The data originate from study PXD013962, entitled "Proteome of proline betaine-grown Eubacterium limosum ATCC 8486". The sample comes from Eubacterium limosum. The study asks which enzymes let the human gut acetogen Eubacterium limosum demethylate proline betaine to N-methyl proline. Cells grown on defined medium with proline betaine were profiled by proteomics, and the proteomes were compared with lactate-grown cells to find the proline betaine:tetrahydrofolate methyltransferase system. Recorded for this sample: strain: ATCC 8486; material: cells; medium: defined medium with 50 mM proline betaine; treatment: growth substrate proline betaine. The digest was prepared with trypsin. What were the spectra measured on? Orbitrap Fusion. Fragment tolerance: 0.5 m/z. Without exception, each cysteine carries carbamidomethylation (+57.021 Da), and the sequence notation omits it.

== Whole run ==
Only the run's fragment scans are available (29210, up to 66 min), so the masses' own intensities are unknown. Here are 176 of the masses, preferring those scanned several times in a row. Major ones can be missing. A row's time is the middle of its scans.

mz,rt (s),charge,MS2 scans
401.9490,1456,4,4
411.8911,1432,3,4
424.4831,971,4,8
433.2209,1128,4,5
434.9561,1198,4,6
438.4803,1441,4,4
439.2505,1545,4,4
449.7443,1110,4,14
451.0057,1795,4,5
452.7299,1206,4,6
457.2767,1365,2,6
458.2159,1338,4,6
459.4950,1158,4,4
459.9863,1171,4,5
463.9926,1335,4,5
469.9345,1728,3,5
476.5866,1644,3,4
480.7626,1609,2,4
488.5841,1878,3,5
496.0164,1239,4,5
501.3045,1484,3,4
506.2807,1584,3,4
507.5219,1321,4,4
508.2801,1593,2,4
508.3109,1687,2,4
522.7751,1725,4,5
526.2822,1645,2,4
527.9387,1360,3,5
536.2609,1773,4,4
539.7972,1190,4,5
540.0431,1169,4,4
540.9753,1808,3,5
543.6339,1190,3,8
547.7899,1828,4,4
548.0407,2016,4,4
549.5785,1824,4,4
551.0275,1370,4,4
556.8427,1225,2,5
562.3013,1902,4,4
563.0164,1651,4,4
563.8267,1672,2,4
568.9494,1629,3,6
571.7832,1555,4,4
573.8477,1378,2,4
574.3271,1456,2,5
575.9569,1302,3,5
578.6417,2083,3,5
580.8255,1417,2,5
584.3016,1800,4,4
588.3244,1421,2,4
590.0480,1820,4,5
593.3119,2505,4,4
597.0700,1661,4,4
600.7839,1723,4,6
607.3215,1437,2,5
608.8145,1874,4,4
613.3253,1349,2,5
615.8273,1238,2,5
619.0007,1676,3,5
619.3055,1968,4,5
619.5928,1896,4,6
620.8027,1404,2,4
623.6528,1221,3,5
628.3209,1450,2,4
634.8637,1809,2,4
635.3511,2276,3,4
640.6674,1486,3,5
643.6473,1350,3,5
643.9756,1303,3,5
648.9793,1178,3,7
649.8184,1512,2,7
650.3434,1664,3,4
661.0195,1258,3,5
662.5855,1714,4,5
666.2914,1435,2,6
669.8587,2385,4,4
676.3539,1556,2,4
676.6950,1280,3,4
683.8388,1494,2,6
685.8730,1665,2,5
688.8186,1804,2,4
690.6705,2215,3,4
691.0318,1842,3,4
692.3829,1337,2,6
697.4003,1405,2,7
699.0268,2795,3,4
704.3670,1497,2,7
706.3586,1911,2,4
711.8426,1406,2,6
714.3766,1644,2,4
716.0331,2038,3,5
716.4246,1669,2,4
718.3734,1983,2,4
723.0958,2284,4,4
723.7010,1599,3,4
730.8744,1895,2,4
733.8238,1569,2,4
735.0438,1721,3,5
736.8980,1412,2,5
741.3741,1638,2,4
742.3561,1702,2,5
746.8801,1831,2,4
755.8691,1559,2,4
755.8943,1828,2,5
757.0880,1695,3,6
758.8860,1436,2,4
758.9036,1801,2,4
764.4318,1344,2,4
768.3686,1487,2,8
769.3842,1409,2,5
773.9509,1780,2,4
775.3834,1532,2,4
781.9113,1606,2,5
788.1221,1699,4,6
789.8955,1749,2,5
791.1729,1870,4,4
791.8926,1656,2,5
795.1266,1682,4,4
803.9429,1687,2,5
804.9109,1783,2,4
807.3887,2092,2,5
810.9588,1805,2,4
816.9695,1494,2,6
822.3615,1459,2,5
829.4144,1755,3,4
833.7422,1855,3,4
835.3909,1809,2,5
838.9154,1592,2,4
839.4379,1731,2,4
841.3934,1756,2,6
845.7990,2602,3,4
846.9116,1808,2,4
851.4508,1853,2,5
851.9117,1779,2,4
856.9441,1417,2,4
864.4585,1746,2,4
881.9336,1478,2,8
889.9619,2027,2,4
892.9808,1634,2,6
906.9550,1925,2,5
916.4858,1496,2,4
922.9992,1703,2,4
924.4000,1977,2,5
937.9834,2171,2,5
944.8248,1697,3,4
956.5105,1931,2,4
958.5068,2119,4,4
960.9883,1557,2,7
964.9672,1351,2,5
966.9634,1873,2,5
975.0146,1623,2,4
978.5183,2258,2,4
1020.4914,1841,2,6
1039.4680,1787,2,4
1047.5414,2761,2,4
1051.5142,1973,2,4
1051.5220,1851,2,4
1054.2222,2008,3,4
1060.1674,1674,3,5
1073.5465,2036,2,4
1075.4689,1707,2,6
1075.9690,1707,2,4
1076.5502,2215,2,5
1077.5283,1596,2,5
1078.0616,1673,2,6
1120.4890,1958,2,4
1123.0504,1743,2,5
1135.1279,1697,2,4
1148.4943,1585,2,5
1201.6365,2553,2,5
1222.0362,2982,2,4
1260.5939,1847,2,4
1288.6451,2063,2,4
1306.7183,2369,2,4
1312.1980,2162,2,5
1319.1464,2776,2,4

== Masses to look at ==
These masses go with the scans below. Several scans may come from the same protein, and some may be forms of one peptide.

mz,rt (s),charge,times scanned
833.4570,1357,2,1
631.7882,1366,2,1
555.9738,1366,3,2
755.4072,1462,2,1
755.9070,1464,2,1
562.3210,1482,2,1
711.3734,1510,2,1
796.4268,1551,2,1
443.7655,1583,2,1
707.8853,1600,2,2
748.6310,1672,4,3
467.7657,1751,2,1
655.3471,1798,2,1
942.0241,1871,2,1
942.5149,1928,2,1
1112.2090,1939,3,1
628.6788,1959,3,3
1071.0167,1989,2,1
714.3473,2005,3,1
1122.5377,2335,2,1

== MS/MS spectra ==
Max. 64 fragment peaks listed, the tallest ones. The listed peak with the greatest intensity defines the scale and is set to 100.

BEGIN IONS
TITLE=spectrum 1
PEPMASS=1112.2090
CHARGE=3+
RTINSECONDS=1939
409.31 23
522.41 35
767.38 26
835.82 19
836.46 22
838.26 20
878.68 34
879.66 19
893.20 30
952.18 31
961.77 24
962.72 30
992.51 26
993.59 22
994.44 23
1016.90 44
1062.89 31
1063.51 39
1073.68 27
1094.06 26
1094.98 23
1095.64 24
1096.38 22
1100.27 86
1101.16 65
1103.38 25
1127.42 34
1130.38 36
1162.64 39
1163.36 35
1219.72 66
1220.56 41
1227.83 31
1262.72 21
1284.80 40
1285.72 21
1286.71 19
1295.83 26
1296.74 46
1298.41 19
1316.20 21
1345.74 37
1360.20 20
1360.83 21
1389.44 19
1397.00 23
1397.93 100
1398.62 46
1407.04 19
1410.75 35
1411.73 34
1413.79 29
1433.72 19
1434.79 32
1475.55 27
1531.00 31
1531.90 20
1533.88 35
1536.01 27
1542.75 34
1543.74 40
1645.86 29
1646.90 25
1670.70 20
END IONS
Matched peaks:
409.31	y3 +YAR
522.41	y4 +L
878.68	y7 +QLD
1284.80	y10 +YQD
1413.79	y11 +E
1542.75	y12 +E
1670.70	y13 +K
835.82	y13^2
1062.89	y17^2
1127.42	y18^2 +E
1162.64	y19^2 +A
1295.83	y21^2 +HE
992.51	b8-NH3
1433.72	b12-NH3
879.66	y7 iso1
1285.72	y10 iso1
Assignment: QQQTEQHEAELQVLKEEYQDQLDLYAR at M+2, 0.95
Source protein: HTH cro/C1-type domain-containing protein (B2M23_11175, A0AAC9QUR5)

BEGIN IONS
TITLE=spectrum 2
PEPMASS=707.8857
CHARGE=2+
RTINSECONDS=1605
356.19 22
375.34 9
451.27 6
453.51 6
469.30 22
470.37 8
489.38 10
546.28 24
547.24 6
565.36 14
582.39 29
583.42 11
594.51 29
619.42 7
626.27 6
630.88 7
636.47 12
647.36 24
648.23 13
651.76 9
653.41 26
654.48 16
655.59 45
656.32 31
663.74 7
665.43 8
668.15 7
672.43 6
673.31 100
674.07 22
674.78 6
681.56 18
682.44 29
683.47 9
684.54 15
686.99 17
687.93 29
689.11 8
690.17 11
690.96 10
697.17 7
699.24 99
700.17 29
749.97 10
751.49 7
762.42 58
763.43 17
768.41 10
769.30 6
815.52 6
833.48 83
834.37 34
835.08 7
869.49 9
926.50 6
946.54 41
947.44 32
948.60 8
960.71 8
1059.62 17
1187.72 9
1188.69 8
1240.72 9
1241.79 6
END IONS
Matched peaks:
375.34	y3 +SLR
489.38	y4 +N
546.28	y5 +G
647.36	y6 +T
762.42	y7 +D
833.48	y8 +A
946.54	y9 +L
1059.62	y10 +L
1187.72	y11 +Q
594.51	y11^2
356.19	b3 +INQ
469.30	b4 +L
582.39	b5 +L
653.41	b6 +A
768.41	b7 +D
869.49	b8 +T
926.50	b9 +G
1240.72	b12 +NSL
815.52	y8-H2O
451.27	b4-H2O
565.36	b5-NH3
636.47	b6-NH3
751.49	b7-NH3
699.24	p-H2O^2
470.37	b4 iso1
547.24	y5 iso1
583.42	b5 iso1
648.23	y6 iso1
763.43	y7 iso1
769.30	b7 iso1
834.37	y8 iso1
1188.69	y11 iso1
1241.79	b12 iso1
Assignment: INQLLADTGNSLR, 0.99
Source protein: GPP34 family phosphoprotein (PTZ04_08665, A0ABT5UN28)

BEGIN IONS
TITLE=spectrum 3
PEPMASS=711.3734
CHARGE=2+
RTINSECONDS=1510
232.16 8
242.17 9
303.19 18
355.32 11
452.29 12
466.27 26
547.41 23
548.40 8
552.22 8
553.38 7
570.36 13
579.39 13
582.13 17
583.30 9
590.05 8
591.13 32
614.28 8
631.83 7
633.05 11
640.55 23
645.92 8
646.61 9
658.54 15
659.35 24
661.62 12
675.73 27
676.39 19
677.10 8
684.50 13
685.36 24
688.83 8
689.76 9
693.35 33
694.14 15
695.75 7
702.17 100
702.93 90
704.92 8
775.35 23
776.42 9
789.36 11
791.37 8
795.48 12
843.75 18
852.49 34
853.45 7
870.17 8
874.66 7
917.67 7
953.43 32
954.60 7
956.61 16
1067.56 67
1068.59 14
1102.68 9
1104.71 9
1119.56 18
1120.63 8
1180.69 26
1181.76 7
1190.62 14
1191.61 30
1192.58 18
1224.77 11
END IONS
Matched peaks:
232.16	y2 +GR
303.19	y3 +A
466.27	y4 +Y
579.39	y5 +L
795.48	y7 +SE
852.49	y8 +G
953.43	y9 +T
1067.56	y10 +N
1180.69	y11 +I
591.13	y11^2
640.55	y12^2 +V
242.17	b3 +AAV
355.32	b4 +I
570.36	b6 +NT
956.61	b10
1119.56	b11 +Y
1190.62	b12 +A
452.29	b5-NH3
552.22	b6-H2O
1102.68	b11-NH3
702.17	p-H2O^2
853.45	y8 iso1
954.60	y9 iso1
1068.59	y10 iso1
1120.63	b11 iso1
1181.76	y11 iso1
Assignment: AAVINTGSELYAGR, 0.99
Source protein: Molybdopterin molybdenumtransferase (B2M23_18785, A0AAC9QXK3)

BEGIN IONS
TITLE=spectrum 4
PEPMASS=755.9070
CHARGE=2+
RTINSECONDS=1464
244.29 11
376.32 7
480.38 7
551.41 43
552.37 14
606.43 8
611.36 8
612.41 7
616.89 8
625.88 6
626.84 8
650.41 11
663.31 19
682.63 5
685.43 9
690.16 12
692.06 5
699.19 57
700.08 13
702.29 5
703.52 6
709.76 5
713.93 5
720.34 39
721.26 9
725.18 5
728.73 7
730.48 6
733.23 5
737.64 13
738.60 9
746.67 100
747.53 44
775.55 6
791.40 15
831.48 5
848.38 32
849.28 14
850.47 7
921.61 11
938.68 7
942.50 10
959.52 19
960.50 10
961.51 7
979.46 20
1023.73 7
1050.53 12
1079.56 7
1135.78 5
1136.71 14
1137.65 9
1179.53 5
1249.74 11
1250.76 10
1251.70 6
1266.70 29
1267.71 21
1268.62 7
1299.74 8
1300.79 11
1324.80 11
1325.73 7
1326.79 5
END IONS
Matched peaks:
244.29	y2 +PK
551.41	y5 +PPI
921.61	y9
1079.56	y11 +GT
1136.71	y12 +G
1299.74	y13 +Y
650.41	y13^2
699.19	y14^2 +P
959.52	b10
1266.70	b13 +PPI
690.16	y14-H2O^2
942.50	b10-NH3
1249.74	b13-NH3
746.67	p-H2O^2
552.37	y5 iso1
960.50	b10 iso1
1137.65	y12 iso1
1250.76	b13-NH3 iso1
1267.71	b13 iso1
Assignment: IPYGGTANNAPPIPK at M+1, 0.99
Source protein: HTH cro/C1-type domain-containing protein (B2M23_11175, A0AAC9QUR5)

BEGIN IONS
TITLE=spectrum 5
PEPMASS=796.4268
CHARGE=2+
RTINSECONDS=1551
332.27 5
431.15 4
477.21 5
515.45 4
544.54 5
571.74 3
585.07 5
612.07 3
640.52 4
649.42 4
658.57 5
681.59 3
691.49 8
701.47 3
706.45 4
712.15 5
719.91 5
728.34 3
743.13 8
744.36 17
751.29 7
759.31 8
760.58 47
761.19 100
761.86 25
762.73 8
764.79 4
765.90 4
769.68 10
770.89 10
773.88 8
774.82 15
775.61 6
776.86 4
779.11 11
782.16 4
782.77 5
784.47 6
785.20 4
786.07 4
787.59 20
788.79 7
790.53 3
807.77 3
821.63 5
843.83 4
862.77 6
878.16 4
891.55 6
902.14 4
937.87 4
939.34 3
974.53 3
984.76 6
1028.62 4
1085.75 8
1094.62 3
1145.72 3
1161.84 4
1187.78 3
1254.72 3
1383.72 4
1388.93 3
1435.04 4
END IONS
Matched peaks:
332.27	y4
431.15	y5 +V
544.54	y6 +L
790.53	y8 +FV
891.55	y9 +T
1028.62	y10 +H
1085.75	y11 +G
658.57	y13^2 +ET
701.47	b6
1161.84	b10
1388.93	b13 +VAG
784.47	b7-H2O
787.59	p-H2O^2
Assignment: IYETGHTFVLVAGGK, 0.45; alternatively IYETGHTFVIVAGGK, 0.45
The sequence fits with Ile and with Leu.
Source protein: YcxB family protein (PTZ04_05305, A0ABT5UP73)

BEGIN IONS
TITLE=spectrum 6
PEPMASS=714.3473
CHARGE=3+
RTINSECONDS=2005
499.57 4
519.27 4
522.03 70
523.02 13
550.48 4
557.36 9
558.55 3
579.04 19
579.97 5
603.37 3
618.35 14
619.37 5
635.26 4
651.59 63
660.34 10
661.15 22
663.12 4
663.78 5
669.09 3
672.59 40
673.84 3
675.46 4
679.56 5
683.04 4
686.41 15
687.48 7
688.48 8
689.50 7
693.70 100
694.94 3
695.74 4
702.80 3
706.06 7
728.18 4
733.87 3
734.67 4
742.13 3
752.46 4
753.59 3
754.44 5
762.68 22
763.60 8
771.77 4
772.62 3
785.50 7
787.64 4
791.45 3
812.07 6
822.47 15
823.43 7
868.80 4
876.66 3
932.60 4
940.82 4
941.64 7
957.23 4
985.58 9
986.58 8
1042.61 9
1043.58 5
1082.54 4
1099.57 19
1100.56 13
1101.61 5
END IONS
Matched peaks:
557.36	y5
686.41	y6 +E
785.50	y7 +V
1042.61	y9 +PC
522.03	y9^2
579.04	y10^2 +N
660.34	y11^2 +Y
733.87	y12^2 +F
762.68	y13^2 +G
812.07	y14^2 +V
519.27	b4
618.35	b5 +V
675.46	b6 +G
822.47	b7 +F
985.58	b8 +Y
1099.57	b9 +N
651.59	y11-H2O^2
558.55	y5 iso1
619.37	b5 iso1
687.48	y6 iso1
823.43	b7 iso1
1043.58	y9 iso1
1100.56	b9 iso1
Assignment: FIEEVGFYNPCVEPAELK, 0.99
Source protein: Small ribosomal subunit protein bS16 (rpsP, A0AAC9W423)

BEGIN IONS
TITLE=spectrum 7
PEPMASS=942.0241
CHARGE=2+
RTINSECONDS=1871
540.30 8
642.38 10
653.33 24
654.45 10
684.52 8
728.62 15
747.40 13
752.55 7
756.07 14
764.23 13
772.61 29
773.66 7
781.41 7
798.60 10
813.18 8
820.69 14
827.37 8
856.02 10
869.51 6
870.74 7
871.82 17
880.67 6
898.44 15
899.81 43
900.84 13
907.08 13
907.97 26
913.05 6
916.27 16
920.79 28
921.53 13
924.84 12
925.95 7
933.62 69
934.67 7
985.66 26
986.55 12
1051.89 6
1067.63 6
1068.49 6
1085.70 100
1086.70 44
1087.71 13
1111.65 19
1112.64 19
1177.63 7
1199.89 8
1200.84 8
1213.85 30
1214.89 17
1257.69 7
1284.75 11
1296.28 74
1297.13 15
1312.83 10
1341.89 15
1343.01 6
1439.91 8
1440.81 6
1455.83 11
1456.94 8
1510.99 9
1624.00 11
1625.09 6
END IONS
Matched peaks:
772.61	y7
1085.70	y10 +PTD
1213.85	y11 +K
1284.75	y12 +A
1341.89	y13 +G
1455.83	y14 +N
728.62	y14^2
764.23	y15^2 +A
820.69	y16^2 +L
798.60	b8
1111.65	b11 +PTD
1439.91	b14 +TVQ
1510.99	b15 +A
756.07	b15^2
1624.00	b16 +L
869.51	y8-H2O
870.74	y8-NH3
1067.63	y10-H2O
653.33	b7-NH3
781.41	b8-NH3
642.38	a7
654.45	b7-NH3 iso1
773.66	y7 iso1
1086.70	y10 iso1
1214.89	y11 iso1
1343.01	y13 iso1
1440.81	b14 iso1
1456.94	y14 iso1
1625.09	b16 iso1
Assignment: GWLANGAKPTDTVQALLK, 0.99
Source protein: Small ribosomal subunit protein bS16 (rpsP, A0AAC9W423)

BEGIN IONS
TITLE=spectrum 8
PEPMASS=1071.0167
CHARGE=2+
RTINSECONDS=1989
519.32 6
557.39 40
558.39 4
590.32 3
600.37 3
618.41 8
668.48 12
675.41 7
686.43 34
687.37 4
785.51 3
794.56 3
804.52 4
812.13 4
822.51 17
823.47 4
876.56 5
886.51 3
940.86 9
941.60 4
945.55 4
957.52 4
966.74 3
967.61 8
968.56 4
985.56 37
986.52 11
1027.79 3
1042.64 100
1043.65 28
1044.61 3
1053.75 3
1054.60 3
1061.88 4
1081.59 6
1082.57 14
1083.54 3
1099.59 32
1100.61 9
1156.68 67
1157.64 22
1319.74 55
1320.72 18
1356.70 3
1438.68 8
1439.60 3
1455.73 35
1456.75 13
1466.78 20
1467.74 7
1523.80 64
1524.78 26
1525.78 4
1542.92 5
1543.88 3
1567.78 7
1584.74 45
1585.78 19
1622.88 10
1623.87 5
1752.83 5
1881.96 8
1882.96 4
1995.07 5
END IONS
The same neutral mass as scan 6, at another charge and at about the same time. Recurring here: scan 6's b7, b8, b9, y5, y6, y7, y9 and y14^2.
Matched peaks:
557.39	y5
686.43	y6 +E
785.51	y7 +V
945.55	y8 +C
1042.64	y9 +P
1156.68	y10 +N
1319.74	y11 +Y
1466.78	y12 +F
1523.80	y13 +G
1622.88	y14 +V
812.13	y14^2
876.56	y15^2 +E
940.86	y16^2 +E
519.32	b4
618.41	b5 +V
675.41	b6 +G
822.51	b7 +F
985.56	b8 +Y
1099.59	b9 +N
1356.70	b11 +PC
1455.73	b12 +V
1584.74	b13 +E
1752.83	b15 +PA
1881.96	b16 +E
1995.07	b17 +L
668.48	y6-H2O
600.37	b5-H2O
804.52	b7-H2O
967.61	b8-H2O
1081.59	b9-H2O
1082.57	b9-NH3
1438.68	b12-NH3
1567.78	b13-NH3
590.32	a5
794.56	a7
957.52	a8
558.39	y5 iso1
687.37	y6 iso1
823.47	b7 iso1
986.52	b8 iso1
1043.65	y9 iso1
1083.54	b9-NH3 iso1
1100.61	b9 iso1
1157.64	y10 iso1
1320.72	y11 iso1
1439.60	b12-NH3 iso1
1456.75	b12 iso1
1467.74	y12 iso1
1524.78	y13 iso1
1585.78	b13 iso1
1623.87	y14 iso1
1882.96	b16 iso1
Assignment: FIEEVGFYNPCVEPAELK, 0.99
Source protein: Small ribosomal subunit protein bS16 (rpsP, A0AAC9W423)

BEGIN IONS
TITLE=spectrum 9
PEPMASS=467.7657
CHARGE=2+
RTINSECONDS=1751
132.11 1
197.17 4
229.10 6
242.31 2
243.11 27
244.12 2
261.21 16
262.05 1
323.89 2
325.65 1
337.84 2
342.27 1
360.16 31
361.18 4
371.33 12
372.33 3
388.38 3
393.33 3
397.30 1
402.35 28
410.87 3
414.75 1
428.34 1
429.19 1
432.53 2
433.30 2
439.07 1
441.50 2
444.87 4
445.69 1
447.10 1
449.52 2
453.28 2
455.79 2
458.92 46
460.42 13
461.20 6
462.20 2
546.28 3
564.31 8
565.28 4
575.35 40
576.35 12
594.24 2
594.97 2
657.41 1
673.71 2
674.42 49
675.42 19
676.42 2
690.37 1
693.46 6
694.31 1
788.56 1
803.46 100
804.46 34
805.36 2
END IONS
Matched peaks:
261.21	y2 +EL
360.16	y3 +V
564.31	y5 +GF
693.46	y6 +E
242.31	b2 +KI
371.33	b3 +E
575.35	b5 +GF
674.42	b6 +V
803.46	b7 +E
402.35	b7^2
243.11	y2-H2O
546.28	y5-H2O
458.92	p-H2O^2
361.18	y3 iso1
372.33	b3 iso1
565.28	y5 iso1
576.35	b5 iso1
675.42	b6 iso1
694.31	y6 iso1
804.46	b7 iso1
Assignment: KIEGFVEL, 0.99
Source protein: HTH cro/C1-type domain-containing protein (B2M23_11175, A0AAC9QUR5)

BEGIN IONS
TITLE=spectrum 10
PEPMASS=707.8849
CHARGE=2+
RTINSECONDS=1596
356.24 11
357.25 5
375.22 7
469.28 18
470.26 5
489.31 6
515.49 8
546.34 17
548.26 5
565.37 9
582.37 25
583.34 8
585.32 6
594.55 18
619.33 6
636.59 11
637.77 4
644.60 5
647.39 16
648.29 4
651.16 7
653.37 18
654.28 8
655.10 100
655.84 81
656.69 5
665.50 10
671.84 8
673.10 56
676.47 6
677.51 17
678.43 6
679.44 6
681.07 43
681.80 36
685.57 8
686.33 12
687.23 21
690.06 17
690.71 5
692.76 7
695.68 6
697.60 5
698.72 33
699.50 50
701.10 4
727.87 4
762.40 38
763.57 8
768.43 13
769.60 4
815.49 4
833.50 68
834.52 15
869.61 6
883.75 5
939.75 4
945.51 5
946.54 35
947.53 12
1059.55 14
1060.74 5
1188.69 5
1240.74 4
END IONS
The same precursor as scan 2 and at about the same time. Shared peaks include that scan's y4, y5, y6, y7, y8, y9, y10 and y11^2.
Matched peaks:
375.22	y3 +SLR
489.31	y4 +N
546.34	y5 +G
647.39	y6 +T
762.40	y7 +D
833.50	y8 +A
946.54	y9 +L
1059.55	y10 +L
594.55	y11^2 +Q
356.24	b3 +INQ
469.28	b4 +L
582.37	b5 +L
653.37	b6 +A
768.43	b7 +D
869.61	b8 +T
1240.74	b12
815.49	y8-H2O
565.37	b5-NH3
698.72	p-H2O^2
470.26	b4 iso1
583.34	b5 iso1
648.29	y6 iso1
654.28	b6 iso1
763.57	y7 iso1
769.60	b7 iso1
834.52	y8 iso1
947.53	y9 iso1
1060.74	y10 iso1
Assignment: INQLLADTGNSLR, 0.99
Source protein: GPP34 family phosphoprotein (PTZ04_08665, A0ABT5UN28)

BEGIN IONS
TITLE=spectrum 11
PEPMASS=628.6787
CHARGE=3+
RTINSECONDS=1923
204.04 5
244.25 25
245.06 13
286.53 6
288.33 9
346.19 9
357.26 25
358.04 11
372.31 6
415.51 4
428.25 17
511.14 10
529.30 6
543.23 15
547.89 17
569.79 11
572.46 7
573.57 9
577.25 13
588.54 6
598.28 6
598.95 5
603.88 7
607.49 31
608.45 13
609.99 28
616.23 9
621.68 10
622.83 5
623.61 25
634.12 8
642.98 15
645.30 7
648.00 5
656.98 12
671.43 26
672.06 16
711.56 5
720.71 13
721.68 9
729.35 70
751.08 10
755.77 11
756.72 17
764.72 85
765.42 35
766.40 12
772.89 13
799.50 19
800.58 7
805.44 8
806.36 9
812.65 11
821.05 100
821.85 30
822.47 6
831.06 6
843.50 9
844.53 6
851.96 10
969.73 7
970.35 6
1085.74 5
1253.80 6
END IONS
Relative to scan 7, this peptide measures about 0.98 Da heavier. The peaks in common include scan 7's y10, y15^2 and y16^2.
Matched peaks:
572.46	y5
1085.74	y10
642.98	y12^2 +AK
729.35	y14^2 +N[+0.9840]G
764.72	y15^2 +A
821.05	y16^2 +L
609.99	y17^3 +W
244.25	b2 +GW
357.26	b3 +L
428.25	b4 +A
543.23	b5 +N[+0.9840]
799.50	b8 +GAK
656.98	b13^2
756.72	b15^2 +QA
634.12	y12-H2O^2
648.00	b13-H2O^2
547.89	y16^3 or b11-H2O^2
607.49	y11^2 or b12^2
671.43	y6 or b7
800.58	b8 iso1
Assignment: GWLAN[+0.9840]GAKPTDTVQALLK, 0.75; alternatively other, 0.25
Source protein: Small ribosomal subunit protein bS16 (rpsP, A0AAC9W423), if the peptide is right

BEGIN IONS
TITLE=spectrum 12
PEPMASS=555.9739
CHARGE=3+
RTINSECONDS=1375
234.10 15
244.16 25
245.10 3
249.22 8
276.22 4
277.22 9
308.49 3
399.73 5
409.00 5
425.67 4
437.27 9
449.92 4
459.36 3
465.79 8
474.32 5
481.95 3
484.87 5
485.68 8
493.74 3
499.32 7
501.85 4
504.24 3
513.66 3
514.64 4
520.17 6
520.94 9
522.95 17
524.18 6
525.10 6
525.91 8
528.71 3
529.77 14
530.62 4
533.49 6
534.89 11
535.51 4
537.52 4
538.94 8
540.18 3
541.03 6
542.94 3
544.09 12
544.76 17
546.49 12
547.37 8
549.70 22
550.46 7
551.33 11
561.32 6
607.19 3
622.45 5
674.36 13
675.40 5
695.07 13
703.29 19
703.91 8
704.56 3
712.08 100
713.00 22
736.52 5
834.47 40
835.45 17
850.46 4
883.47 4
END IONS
Matched peaks:
244.16	y2 +PK
551.33	y5 +PPI
622.45	y6 +A
736.52	y7 +N
850.46	y8 +N
465.79	b9^2
522.95	b10^2 +N
712.08	b14^2
437.27	y4-NH3
Assignment: RIPYGGTANNAPPIPK, 0.99
Source protein: HTH cro/C1-type domain-containing protein (B2M23_11175, A0AAC9QUR5)

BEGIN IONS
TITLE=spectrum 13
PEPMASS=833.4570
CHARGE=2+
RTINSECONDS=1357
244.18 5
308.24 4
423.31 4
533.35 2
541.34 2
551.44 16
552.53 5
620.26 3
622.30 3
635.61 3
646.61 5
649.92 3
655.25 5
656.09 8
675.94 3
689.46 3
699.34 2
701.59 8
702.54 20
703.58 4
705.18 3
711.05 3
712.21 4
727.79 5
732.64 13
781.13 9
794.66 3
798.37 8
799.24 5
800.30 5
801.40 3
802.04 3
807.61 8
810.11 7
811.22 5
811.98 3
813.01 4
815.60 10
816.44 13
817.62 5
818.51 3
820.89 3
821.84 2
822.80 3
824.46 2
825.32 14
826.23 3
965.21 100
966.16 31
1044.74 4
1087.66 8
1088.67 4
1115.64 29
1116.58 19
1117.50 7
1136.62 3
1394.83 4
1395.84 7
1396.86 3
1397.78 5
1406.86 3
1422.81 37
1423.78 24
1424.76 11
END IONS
Same neutral mass as scan 12, in a different charge state and at about the same time. The peaks in common include scan 12's y2, y5 and y6.
Matched peaks:
244.18	y2 +PK
551.44	y5 +PPI
622.30	y6 +A
1136.62	y12
816.44	b8
1044.74	b10 +NN
1115.64	b11 +A
1422.81	b14 +PPI
533.35	y5-H2O
798.37	b8-H2O
1087.66	a11
1394.83	a14
824.46	p-H2O^2
825.32	p-NH3^2
552.53	y5 iso1
799.24	b8-H2O iso1
817.62	b8 iso1
1116.58	b11 iso1
1423.78	b14 iso1
Assignment: RIPYGGTANNAPPIPK, 0.99
Source protein: HTH cro/C1-type domain-containing protein (B2M23_11175, A0AAC9QUR5)

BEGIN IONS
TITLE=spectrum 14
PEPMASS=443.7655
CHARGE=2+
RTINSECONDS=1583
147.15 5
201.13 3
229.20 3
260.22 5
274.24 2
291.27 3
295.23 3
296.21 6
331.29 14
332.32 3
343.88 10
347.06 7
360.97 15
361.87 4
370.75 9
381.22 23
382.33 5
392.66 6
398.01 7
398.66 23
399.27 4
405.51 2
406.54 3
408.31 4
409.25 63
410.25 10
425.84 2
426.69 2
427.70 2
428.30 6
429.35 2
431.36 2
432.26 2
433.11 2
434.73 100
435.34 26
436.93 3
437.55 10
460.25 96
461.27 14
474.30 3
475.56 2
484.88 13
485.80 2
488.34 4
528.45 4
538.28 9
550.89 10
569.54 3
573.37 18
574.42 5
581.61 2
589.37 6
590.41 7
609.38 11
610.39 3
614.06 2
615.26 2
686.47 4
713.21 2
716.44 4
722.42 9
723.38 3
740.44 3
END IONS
Matched peaks:
147.15	y1 +K
260.22	y2 +L
331.29	y3 +A
460.25	y4 +E
573.37	y5 +I
686.47	y6 +L
343.88	y6^2
201.13	b2 +EA
296.21	b3-H2O
409.25	b4-H2O
538.28	b5-H2O
609.38	b6-H2O
722.42	b7-H2O
434.73	p-H2O^2
410.25	b4-H2O iso1
461.27	y4 iso1
574.42	y5 iso1
610.39	b6-H2O iso1
723.38	b7-H2O iso1
Assignment: EALIEALK, 0.99
Source protein: GPP34 family phosphoprotein (PTZ04_08665, A0ABT5UN28)

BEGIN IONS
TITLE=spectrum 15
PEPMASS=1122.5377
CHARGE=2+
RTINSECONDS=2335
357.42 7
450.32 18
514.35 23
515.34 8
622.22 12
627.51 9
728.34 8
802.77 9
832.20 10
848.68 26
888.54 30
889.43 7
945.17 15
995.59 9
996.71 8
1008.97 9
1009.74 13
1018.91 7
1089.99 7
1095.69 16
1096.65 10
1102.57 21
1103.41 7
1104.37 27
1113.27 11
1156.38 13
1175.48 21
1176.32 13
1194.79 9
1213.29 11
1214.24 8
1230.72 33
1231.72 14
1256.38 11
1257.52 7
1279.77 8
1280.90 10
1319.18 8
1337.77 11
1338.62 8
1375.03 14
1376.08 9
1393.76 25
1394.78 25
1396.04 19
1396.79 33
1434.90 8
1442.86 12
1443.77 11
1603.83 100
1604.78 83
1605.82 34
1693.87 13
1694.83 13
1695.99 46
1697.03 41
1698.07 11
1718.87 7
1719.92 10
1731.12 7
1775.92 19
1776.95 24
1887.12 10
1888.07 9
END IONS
Matched peaks: none made
Assignment: unidentified

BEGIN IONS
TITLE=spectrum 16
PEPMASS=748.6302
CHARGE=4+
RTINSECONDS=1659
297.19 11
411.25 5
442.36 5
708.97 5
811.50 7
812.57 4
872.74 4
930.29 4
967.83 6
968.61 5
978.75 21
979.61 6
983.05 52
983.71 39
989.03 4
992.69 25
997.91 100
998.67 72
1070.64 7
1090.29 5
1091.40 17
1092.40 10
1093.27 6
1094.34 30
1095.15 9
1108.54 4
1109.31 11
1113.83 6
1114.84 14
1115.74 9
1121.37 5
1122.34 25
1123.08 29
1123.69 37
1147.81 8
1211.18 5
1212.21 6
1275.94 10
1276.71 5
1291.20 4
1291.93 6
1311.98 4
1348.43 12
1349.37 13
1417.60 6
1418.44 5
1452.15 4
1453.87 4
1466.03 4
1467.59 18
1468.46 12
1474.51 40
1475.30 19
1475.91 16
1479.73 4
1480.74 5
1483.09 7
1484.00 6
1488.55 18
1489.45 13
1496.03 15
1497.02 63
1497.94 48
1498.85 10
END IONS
Matched peaks: none made
Assignment: no confident match

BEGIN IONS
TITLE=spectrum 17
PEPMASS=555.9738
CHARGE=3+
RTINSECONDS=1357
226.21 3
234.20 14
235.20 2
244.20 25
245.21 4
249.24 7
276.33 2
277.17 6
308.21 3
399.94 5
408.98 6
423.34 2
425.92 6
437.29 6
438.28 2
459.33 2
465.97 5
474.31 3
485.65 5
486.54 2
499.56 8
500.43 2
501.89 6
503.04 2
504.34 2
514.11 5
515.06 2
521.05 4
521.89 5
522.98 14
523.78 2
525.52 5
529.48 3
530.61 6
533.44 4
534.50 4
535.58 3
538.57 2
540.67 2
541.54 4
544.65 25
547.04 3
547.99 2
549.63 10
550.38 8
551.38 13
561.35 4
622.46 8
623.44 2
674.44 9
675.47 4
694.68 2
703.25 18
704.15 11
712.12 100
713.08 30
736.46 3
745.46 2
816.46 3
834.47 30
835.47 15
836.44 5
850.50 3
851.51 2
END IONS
The same neutral mass as scan 13, at another charge and at about the same time. Shared peaks include that scan's b8, y2, y5 and y6.
Matched peaks:
244.20	y2 +PK
551.38	y5 +PPI
622.46	y6 +A
736.46	y7 +N
850.50	y8 +N
425.92	y8^2
745.46	b7
816.46	b8 +A
522.98	b10^2 +NN
712.12	b14^2
623.44	y6 iso1
851.51	y8 iso1
Assignment: RIPYGGTANNAPPIPK, 0.99
Source protein: HTH cro/C1-type domain-containing protein (B2M23_11175, A0AAC9QUR5)

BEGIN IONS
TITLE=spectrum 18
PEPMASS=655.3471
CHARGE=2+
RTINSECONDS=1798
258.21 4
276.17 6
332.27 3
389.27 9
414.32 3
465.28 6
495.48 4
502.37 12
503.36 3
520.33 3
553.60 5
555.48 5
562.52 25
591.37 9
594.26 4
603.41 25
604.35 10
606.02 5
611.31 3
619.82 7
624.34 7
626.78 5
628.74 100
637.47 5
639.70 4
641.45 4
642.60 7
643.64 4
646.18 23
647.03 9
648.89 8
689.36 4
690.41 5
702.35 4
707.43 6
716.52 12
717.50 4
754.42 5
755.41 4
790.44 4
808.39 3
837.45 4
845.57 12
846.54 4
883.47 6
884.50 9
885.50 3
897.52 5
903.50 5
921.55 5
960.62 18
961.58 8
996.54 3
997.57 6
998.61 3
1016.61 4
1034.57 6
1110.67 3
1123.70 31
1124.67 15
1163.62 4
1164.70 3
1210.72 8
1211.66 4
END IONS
Matched peaks:
276.17	y2 +EK
389.27	y3 +I
502.37	y4 +L
603.41	y5 +T
716.52	y6 +L
845.57	y7 +E
960.62	y8 +D
1123.70	y9 +Y
562.52	y9^2
1210.72	y10 +S
606.02	y10^2
465.28	b4
594.26	b5 +E
707.43	b6 +L
808.39	b7 +T
921.55	b8 +L
1034.57	b9 +I
1163.62	b10 +E
258.21	y2-H2O
332.27	b3-H2O
689.36	b6-H2O
790.44	b7-H2O
903.50	b8-H2O
1016.61	b9-H2O
646.18	p-H2O^2
503.36	y4 iso1
604.35	y5 iso1
717.50	y6 iso1
846.54	y7 iso1
961.58	y8 iso1
1124.67	y9 iso1
1164.70	b10 iso1
1211.66	y10 iso1
Assignment: VSYDELTLIEK, 0.99
Source protein: HTH cro/C1-type domain-containing protein (B2M23_11175, A0AAC9QUR5)

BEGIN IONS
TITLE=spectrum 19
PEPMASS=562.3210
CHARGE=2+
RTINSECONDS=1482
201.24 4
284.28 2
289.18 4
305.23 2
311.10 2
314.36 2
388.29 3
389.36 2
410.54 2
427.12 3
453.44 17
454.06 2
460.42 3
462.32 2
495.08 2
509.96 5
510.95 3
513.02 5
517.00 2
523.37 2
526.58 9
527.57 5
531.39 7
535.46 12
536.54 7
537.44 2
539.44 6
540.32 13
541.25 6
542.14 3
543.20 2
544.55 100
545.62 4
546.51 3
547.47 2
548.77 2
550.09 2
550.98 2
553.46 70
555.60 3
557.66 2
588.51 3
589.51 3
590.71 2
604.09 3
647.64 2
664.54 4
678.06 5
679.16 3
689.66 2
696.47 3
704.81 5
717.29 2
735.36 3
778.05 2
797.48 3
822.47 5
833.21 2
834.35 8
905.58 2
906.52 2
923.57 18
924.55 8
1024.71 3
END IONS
Matched peaks:
305.23	y3 +GTK
664.54	y6 +VFL
822.47	y8 +GT
923.57	y9 +T
1024.71	y10 +T
513.02	y10^2
201.24	b2 +VT
460.42	b5 +TGT
453.44	y9-H2O^2
531.39	a6
553.46	p-H2O^2
924.55	y9 iso1
Assignment: VTTGTVFLGTK, 0.99
Source protein: Glycosyl transferase family 2 (B2M23_07280, A0AAC9W2X9)

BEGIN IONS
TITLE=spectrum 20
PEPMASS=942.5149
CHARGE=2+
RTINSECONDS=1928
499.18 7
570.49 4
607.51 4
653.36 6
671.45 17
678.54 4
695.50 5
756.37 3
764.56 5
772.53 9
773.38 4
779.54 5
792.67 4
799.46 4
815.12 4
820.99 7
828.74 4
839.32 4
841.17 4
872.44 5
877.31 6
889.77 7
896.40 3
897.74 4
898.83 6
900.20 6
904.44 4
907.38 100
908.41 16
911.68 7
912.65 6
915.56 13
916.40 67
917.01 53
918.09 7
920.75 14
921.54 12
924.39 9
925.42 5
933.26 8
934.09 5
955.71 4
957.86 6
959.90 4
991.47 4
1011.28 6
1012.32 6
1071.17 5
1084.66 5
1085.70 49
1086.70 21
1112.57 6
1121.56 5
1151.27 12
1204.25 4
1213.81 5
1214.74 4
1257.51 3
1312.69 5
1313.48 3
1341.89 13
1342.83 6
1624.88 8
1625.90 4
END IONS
Against scan 7, this peptide measures about 0.98 Da heavier. Recurring here: that scan's y7, y10, y11, y13, y15^2 and y16^2.
Matched peaks:
772.53	y7
1085.70	y10 +PTD
1213.81	y11 +K
1341.89	y13 +GA
764.56	y15^2 +AN[+0.9840]
820.99	y16^2 +L
799.46	b8
896.40	b9 +P
1112.57	b11 +TD
1312.69	b13 +TV
1624.88	b16 +QAL
653.36	b7-H2O
671.45	y6 or b7
773.38	y7 iso1
1086.70	y10 iso1
1214.74	y11 iso1
1342.83	y13 iso1
1625.90	b16 iso1
Assignment: GWLAN[+0.9840]GAKPTDTVQALLK, 0.95
Source protein: Small ribosomal subunit protein bS16 (rpsP, A0AAC9W423)

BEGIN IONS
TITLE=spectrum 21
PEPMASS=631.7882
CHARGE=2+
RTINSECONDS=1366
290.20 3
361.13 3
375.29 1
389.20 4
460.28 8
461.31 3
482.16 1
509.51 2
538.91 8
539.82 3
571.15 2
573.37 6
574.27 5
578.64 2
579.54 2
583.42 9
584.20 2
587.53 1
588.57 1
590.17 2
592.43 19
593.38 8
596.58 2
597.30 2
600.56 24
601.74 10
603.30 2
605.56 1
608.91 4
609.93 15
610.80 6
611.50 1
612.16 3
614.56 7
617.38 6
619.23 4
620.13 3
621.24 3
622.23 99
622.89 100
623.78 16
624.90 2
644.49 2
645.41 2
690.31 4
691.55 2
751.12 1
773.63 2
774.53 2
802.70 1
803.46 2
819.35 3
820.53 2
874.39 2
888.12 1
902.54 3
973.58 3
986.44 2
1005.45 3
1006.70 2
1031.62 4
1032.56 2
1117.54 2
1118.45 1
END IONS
Matched peaks:
290.20	y2 +DR
389.20	y3 +V
460.28	y4 +A
573.37	y5 +L
902.54	y8 +EEA
1031.62	y9 +E
361.13	b3 +CAE
619.23	b5 +EE
690.31	b6 +A
874.39	b8 +LA
973.58	b9 +V
622.89	p-H2O^2
461.31	y4 iso1
1032.56	y9 iso1
Assignment: CAEEEALAVDR, 0.99
Source protein: Class I SAM-dependent methyltransferase (PTZ04_10035, A0ABT5UNS7)

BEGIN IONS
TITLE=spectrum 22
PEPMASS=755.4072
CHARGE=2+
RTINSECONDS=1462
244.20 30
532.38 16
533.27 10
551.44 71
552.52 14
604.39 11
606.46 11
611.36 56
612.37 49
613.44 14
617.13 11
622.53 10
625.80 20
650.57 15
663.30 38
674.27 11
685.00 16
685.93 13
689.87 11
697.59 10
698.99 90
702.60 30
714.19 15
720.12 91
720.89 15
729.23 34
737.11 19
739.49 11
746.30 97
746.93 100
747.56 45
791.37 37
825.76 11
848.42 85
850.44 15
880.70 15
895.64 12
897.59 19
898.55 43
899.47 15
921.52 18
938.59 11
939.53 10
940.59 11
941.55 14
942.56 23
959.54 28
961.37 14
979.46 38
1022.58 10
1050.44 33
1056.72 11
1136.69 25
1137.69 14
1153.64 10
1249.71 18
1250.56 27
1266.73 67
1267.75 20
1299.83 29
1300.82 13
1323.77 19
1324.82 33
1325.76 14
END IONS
Relative to scan 13, this peptide measures about 156.10 Da lighter. Recurring here: that scan's y2, y5, y6 and y12. Moved by the same mass: that scan's b11 to 959.54 (b10 here), b14 to 1266.73 (b13 here).
Matched peaks:
244.20	y2 +PK
551.44	y5 +PPI
622.53	y6 +A
850.44	y8 +NN
921.52	y9 +A
1022.58	y10 +T
1136.69	y12 +GG
1299.83	y13 +Y
650.57	y13^2
698.99	y14^2 +P
959.54	b10
1056.72	b11 +P
1153.64	b12 +P
1266.73	b13 +I
604.39	y6-H2O
941.55	b10-H2O
942.56	b10-NH3
1249.71	b13-NH3
746.30	p-H2O^2
552.52	y5 iso1
1137.69	y12 iso1
1267.75	b13 iso1
1300.82	y13 iso1
Assignment: IPYGGTANNAPPIPK, 0.99
Source protein: HTH cro/C1-type domain-containing protein (B2M23_11175, A0AAC9QUR5)

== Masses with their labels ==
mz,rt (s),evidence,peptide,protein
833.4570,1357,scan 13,RIPYGGTANNAPPIPK,HTH cro/C1-type domain-containing protein (A0AAC9QUR5)
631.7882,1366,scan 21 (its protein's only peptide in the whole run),CAEEEALAVDR,Class I SAM-dependent methyltransferase (A0ABT5UNS7) (rests on one peptide)
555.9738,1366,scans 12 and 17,RIPYGGTANNAPPIPK,HTH cro/C1-type domain-containing protein (A0AAC9QUR5)
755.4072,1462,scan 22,IPYGGTANNAPPIPK,HTH cro/C1-type domain-containing protein (A0AAC9QUR5)
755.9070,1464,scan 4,IPYGGTANNAPPIPK at M+1,HTH cro/C1-type domain-containing protein (A0AAC9QUR5)
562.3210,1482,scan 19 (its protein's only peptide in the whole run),VTTGTVFLGTK,Glycosyl transferase family 2 (A0AAC9W2X9) (rests on one peptide)
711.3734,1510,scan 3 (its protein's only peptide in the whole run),AAVINTGSELYAGR,Molybdopterin molybdenumtransferase (A0AAC9QXK3) (rests on one peptide)
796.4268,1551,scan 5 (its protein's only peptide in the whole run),IYETGHTFVLVAGGK (I or L uncertain),YcxB family protein (A0ABT5UP73) (rests on one peptide)
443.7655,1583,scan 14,EALIEALK,GPP34 family phosphoprotein (A0ABT5UN28)
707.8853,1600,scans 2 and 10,INQLLADTGNSLR,GPP34 family phosphoprotein (A0ABT5UN28)
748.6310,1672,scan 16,not assigned,-
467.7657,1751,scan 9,KIEGFVEL,HTH cro/C1-type domain-containing protein (A0AAC9QUR5)
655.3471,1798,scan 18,VSYDELTLIEK,HTH cro/C1-type domain-containing protein (A0AAC9QUR5)
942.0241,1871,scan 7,GWLANGAKPTDTVQALLK,rpsP
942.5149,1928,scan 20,GWLAN[+0.9840]GAKPTDTVQALLK,rpsP
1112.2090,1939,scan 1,QQQTEQHEAELQVLKEEYQDQLDLYAR at M+2,HTH cro/C1-type domain-containing protein (A0AAC9QUR5)
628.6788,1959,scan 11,GWLAN[+0.9840]GAKPTDTVQALLK (uncertain),"rpsP, if the peptide is right"
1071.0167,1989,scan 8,FIEEVGFYNPCVEPAELK,rpsP
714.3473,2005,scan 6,FIEEVGFYNPCVEPAELK,rpsP
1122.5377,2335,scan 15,not assigned,-

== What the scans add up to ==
- Scans 1, 4, 9, 12, 13, 17, 18 and 22: 5 peptides of HTH cro/C1-type domain-containing protein (B2M23_11175, A0AAC9QUR5). These scans cover residues 74-84, 112-154 and 277-284 of its 284 residues.
- Scans 2, 10 and 14: 2 peptides of GPP34 family phosphoprotein (PTZ04_08665, A0ABT5UN28). These scans cover residues 97-109 and 136-143 of its 220 residues.
- Scans 6, 7, 8 and 20: 2 peptides of Small ribosomal subunit protein bS16 (rpsP, A0AAC9W423). These scans cover residues 33-50 and 58-75 of its 81 residues. Scan 11 may belong here too.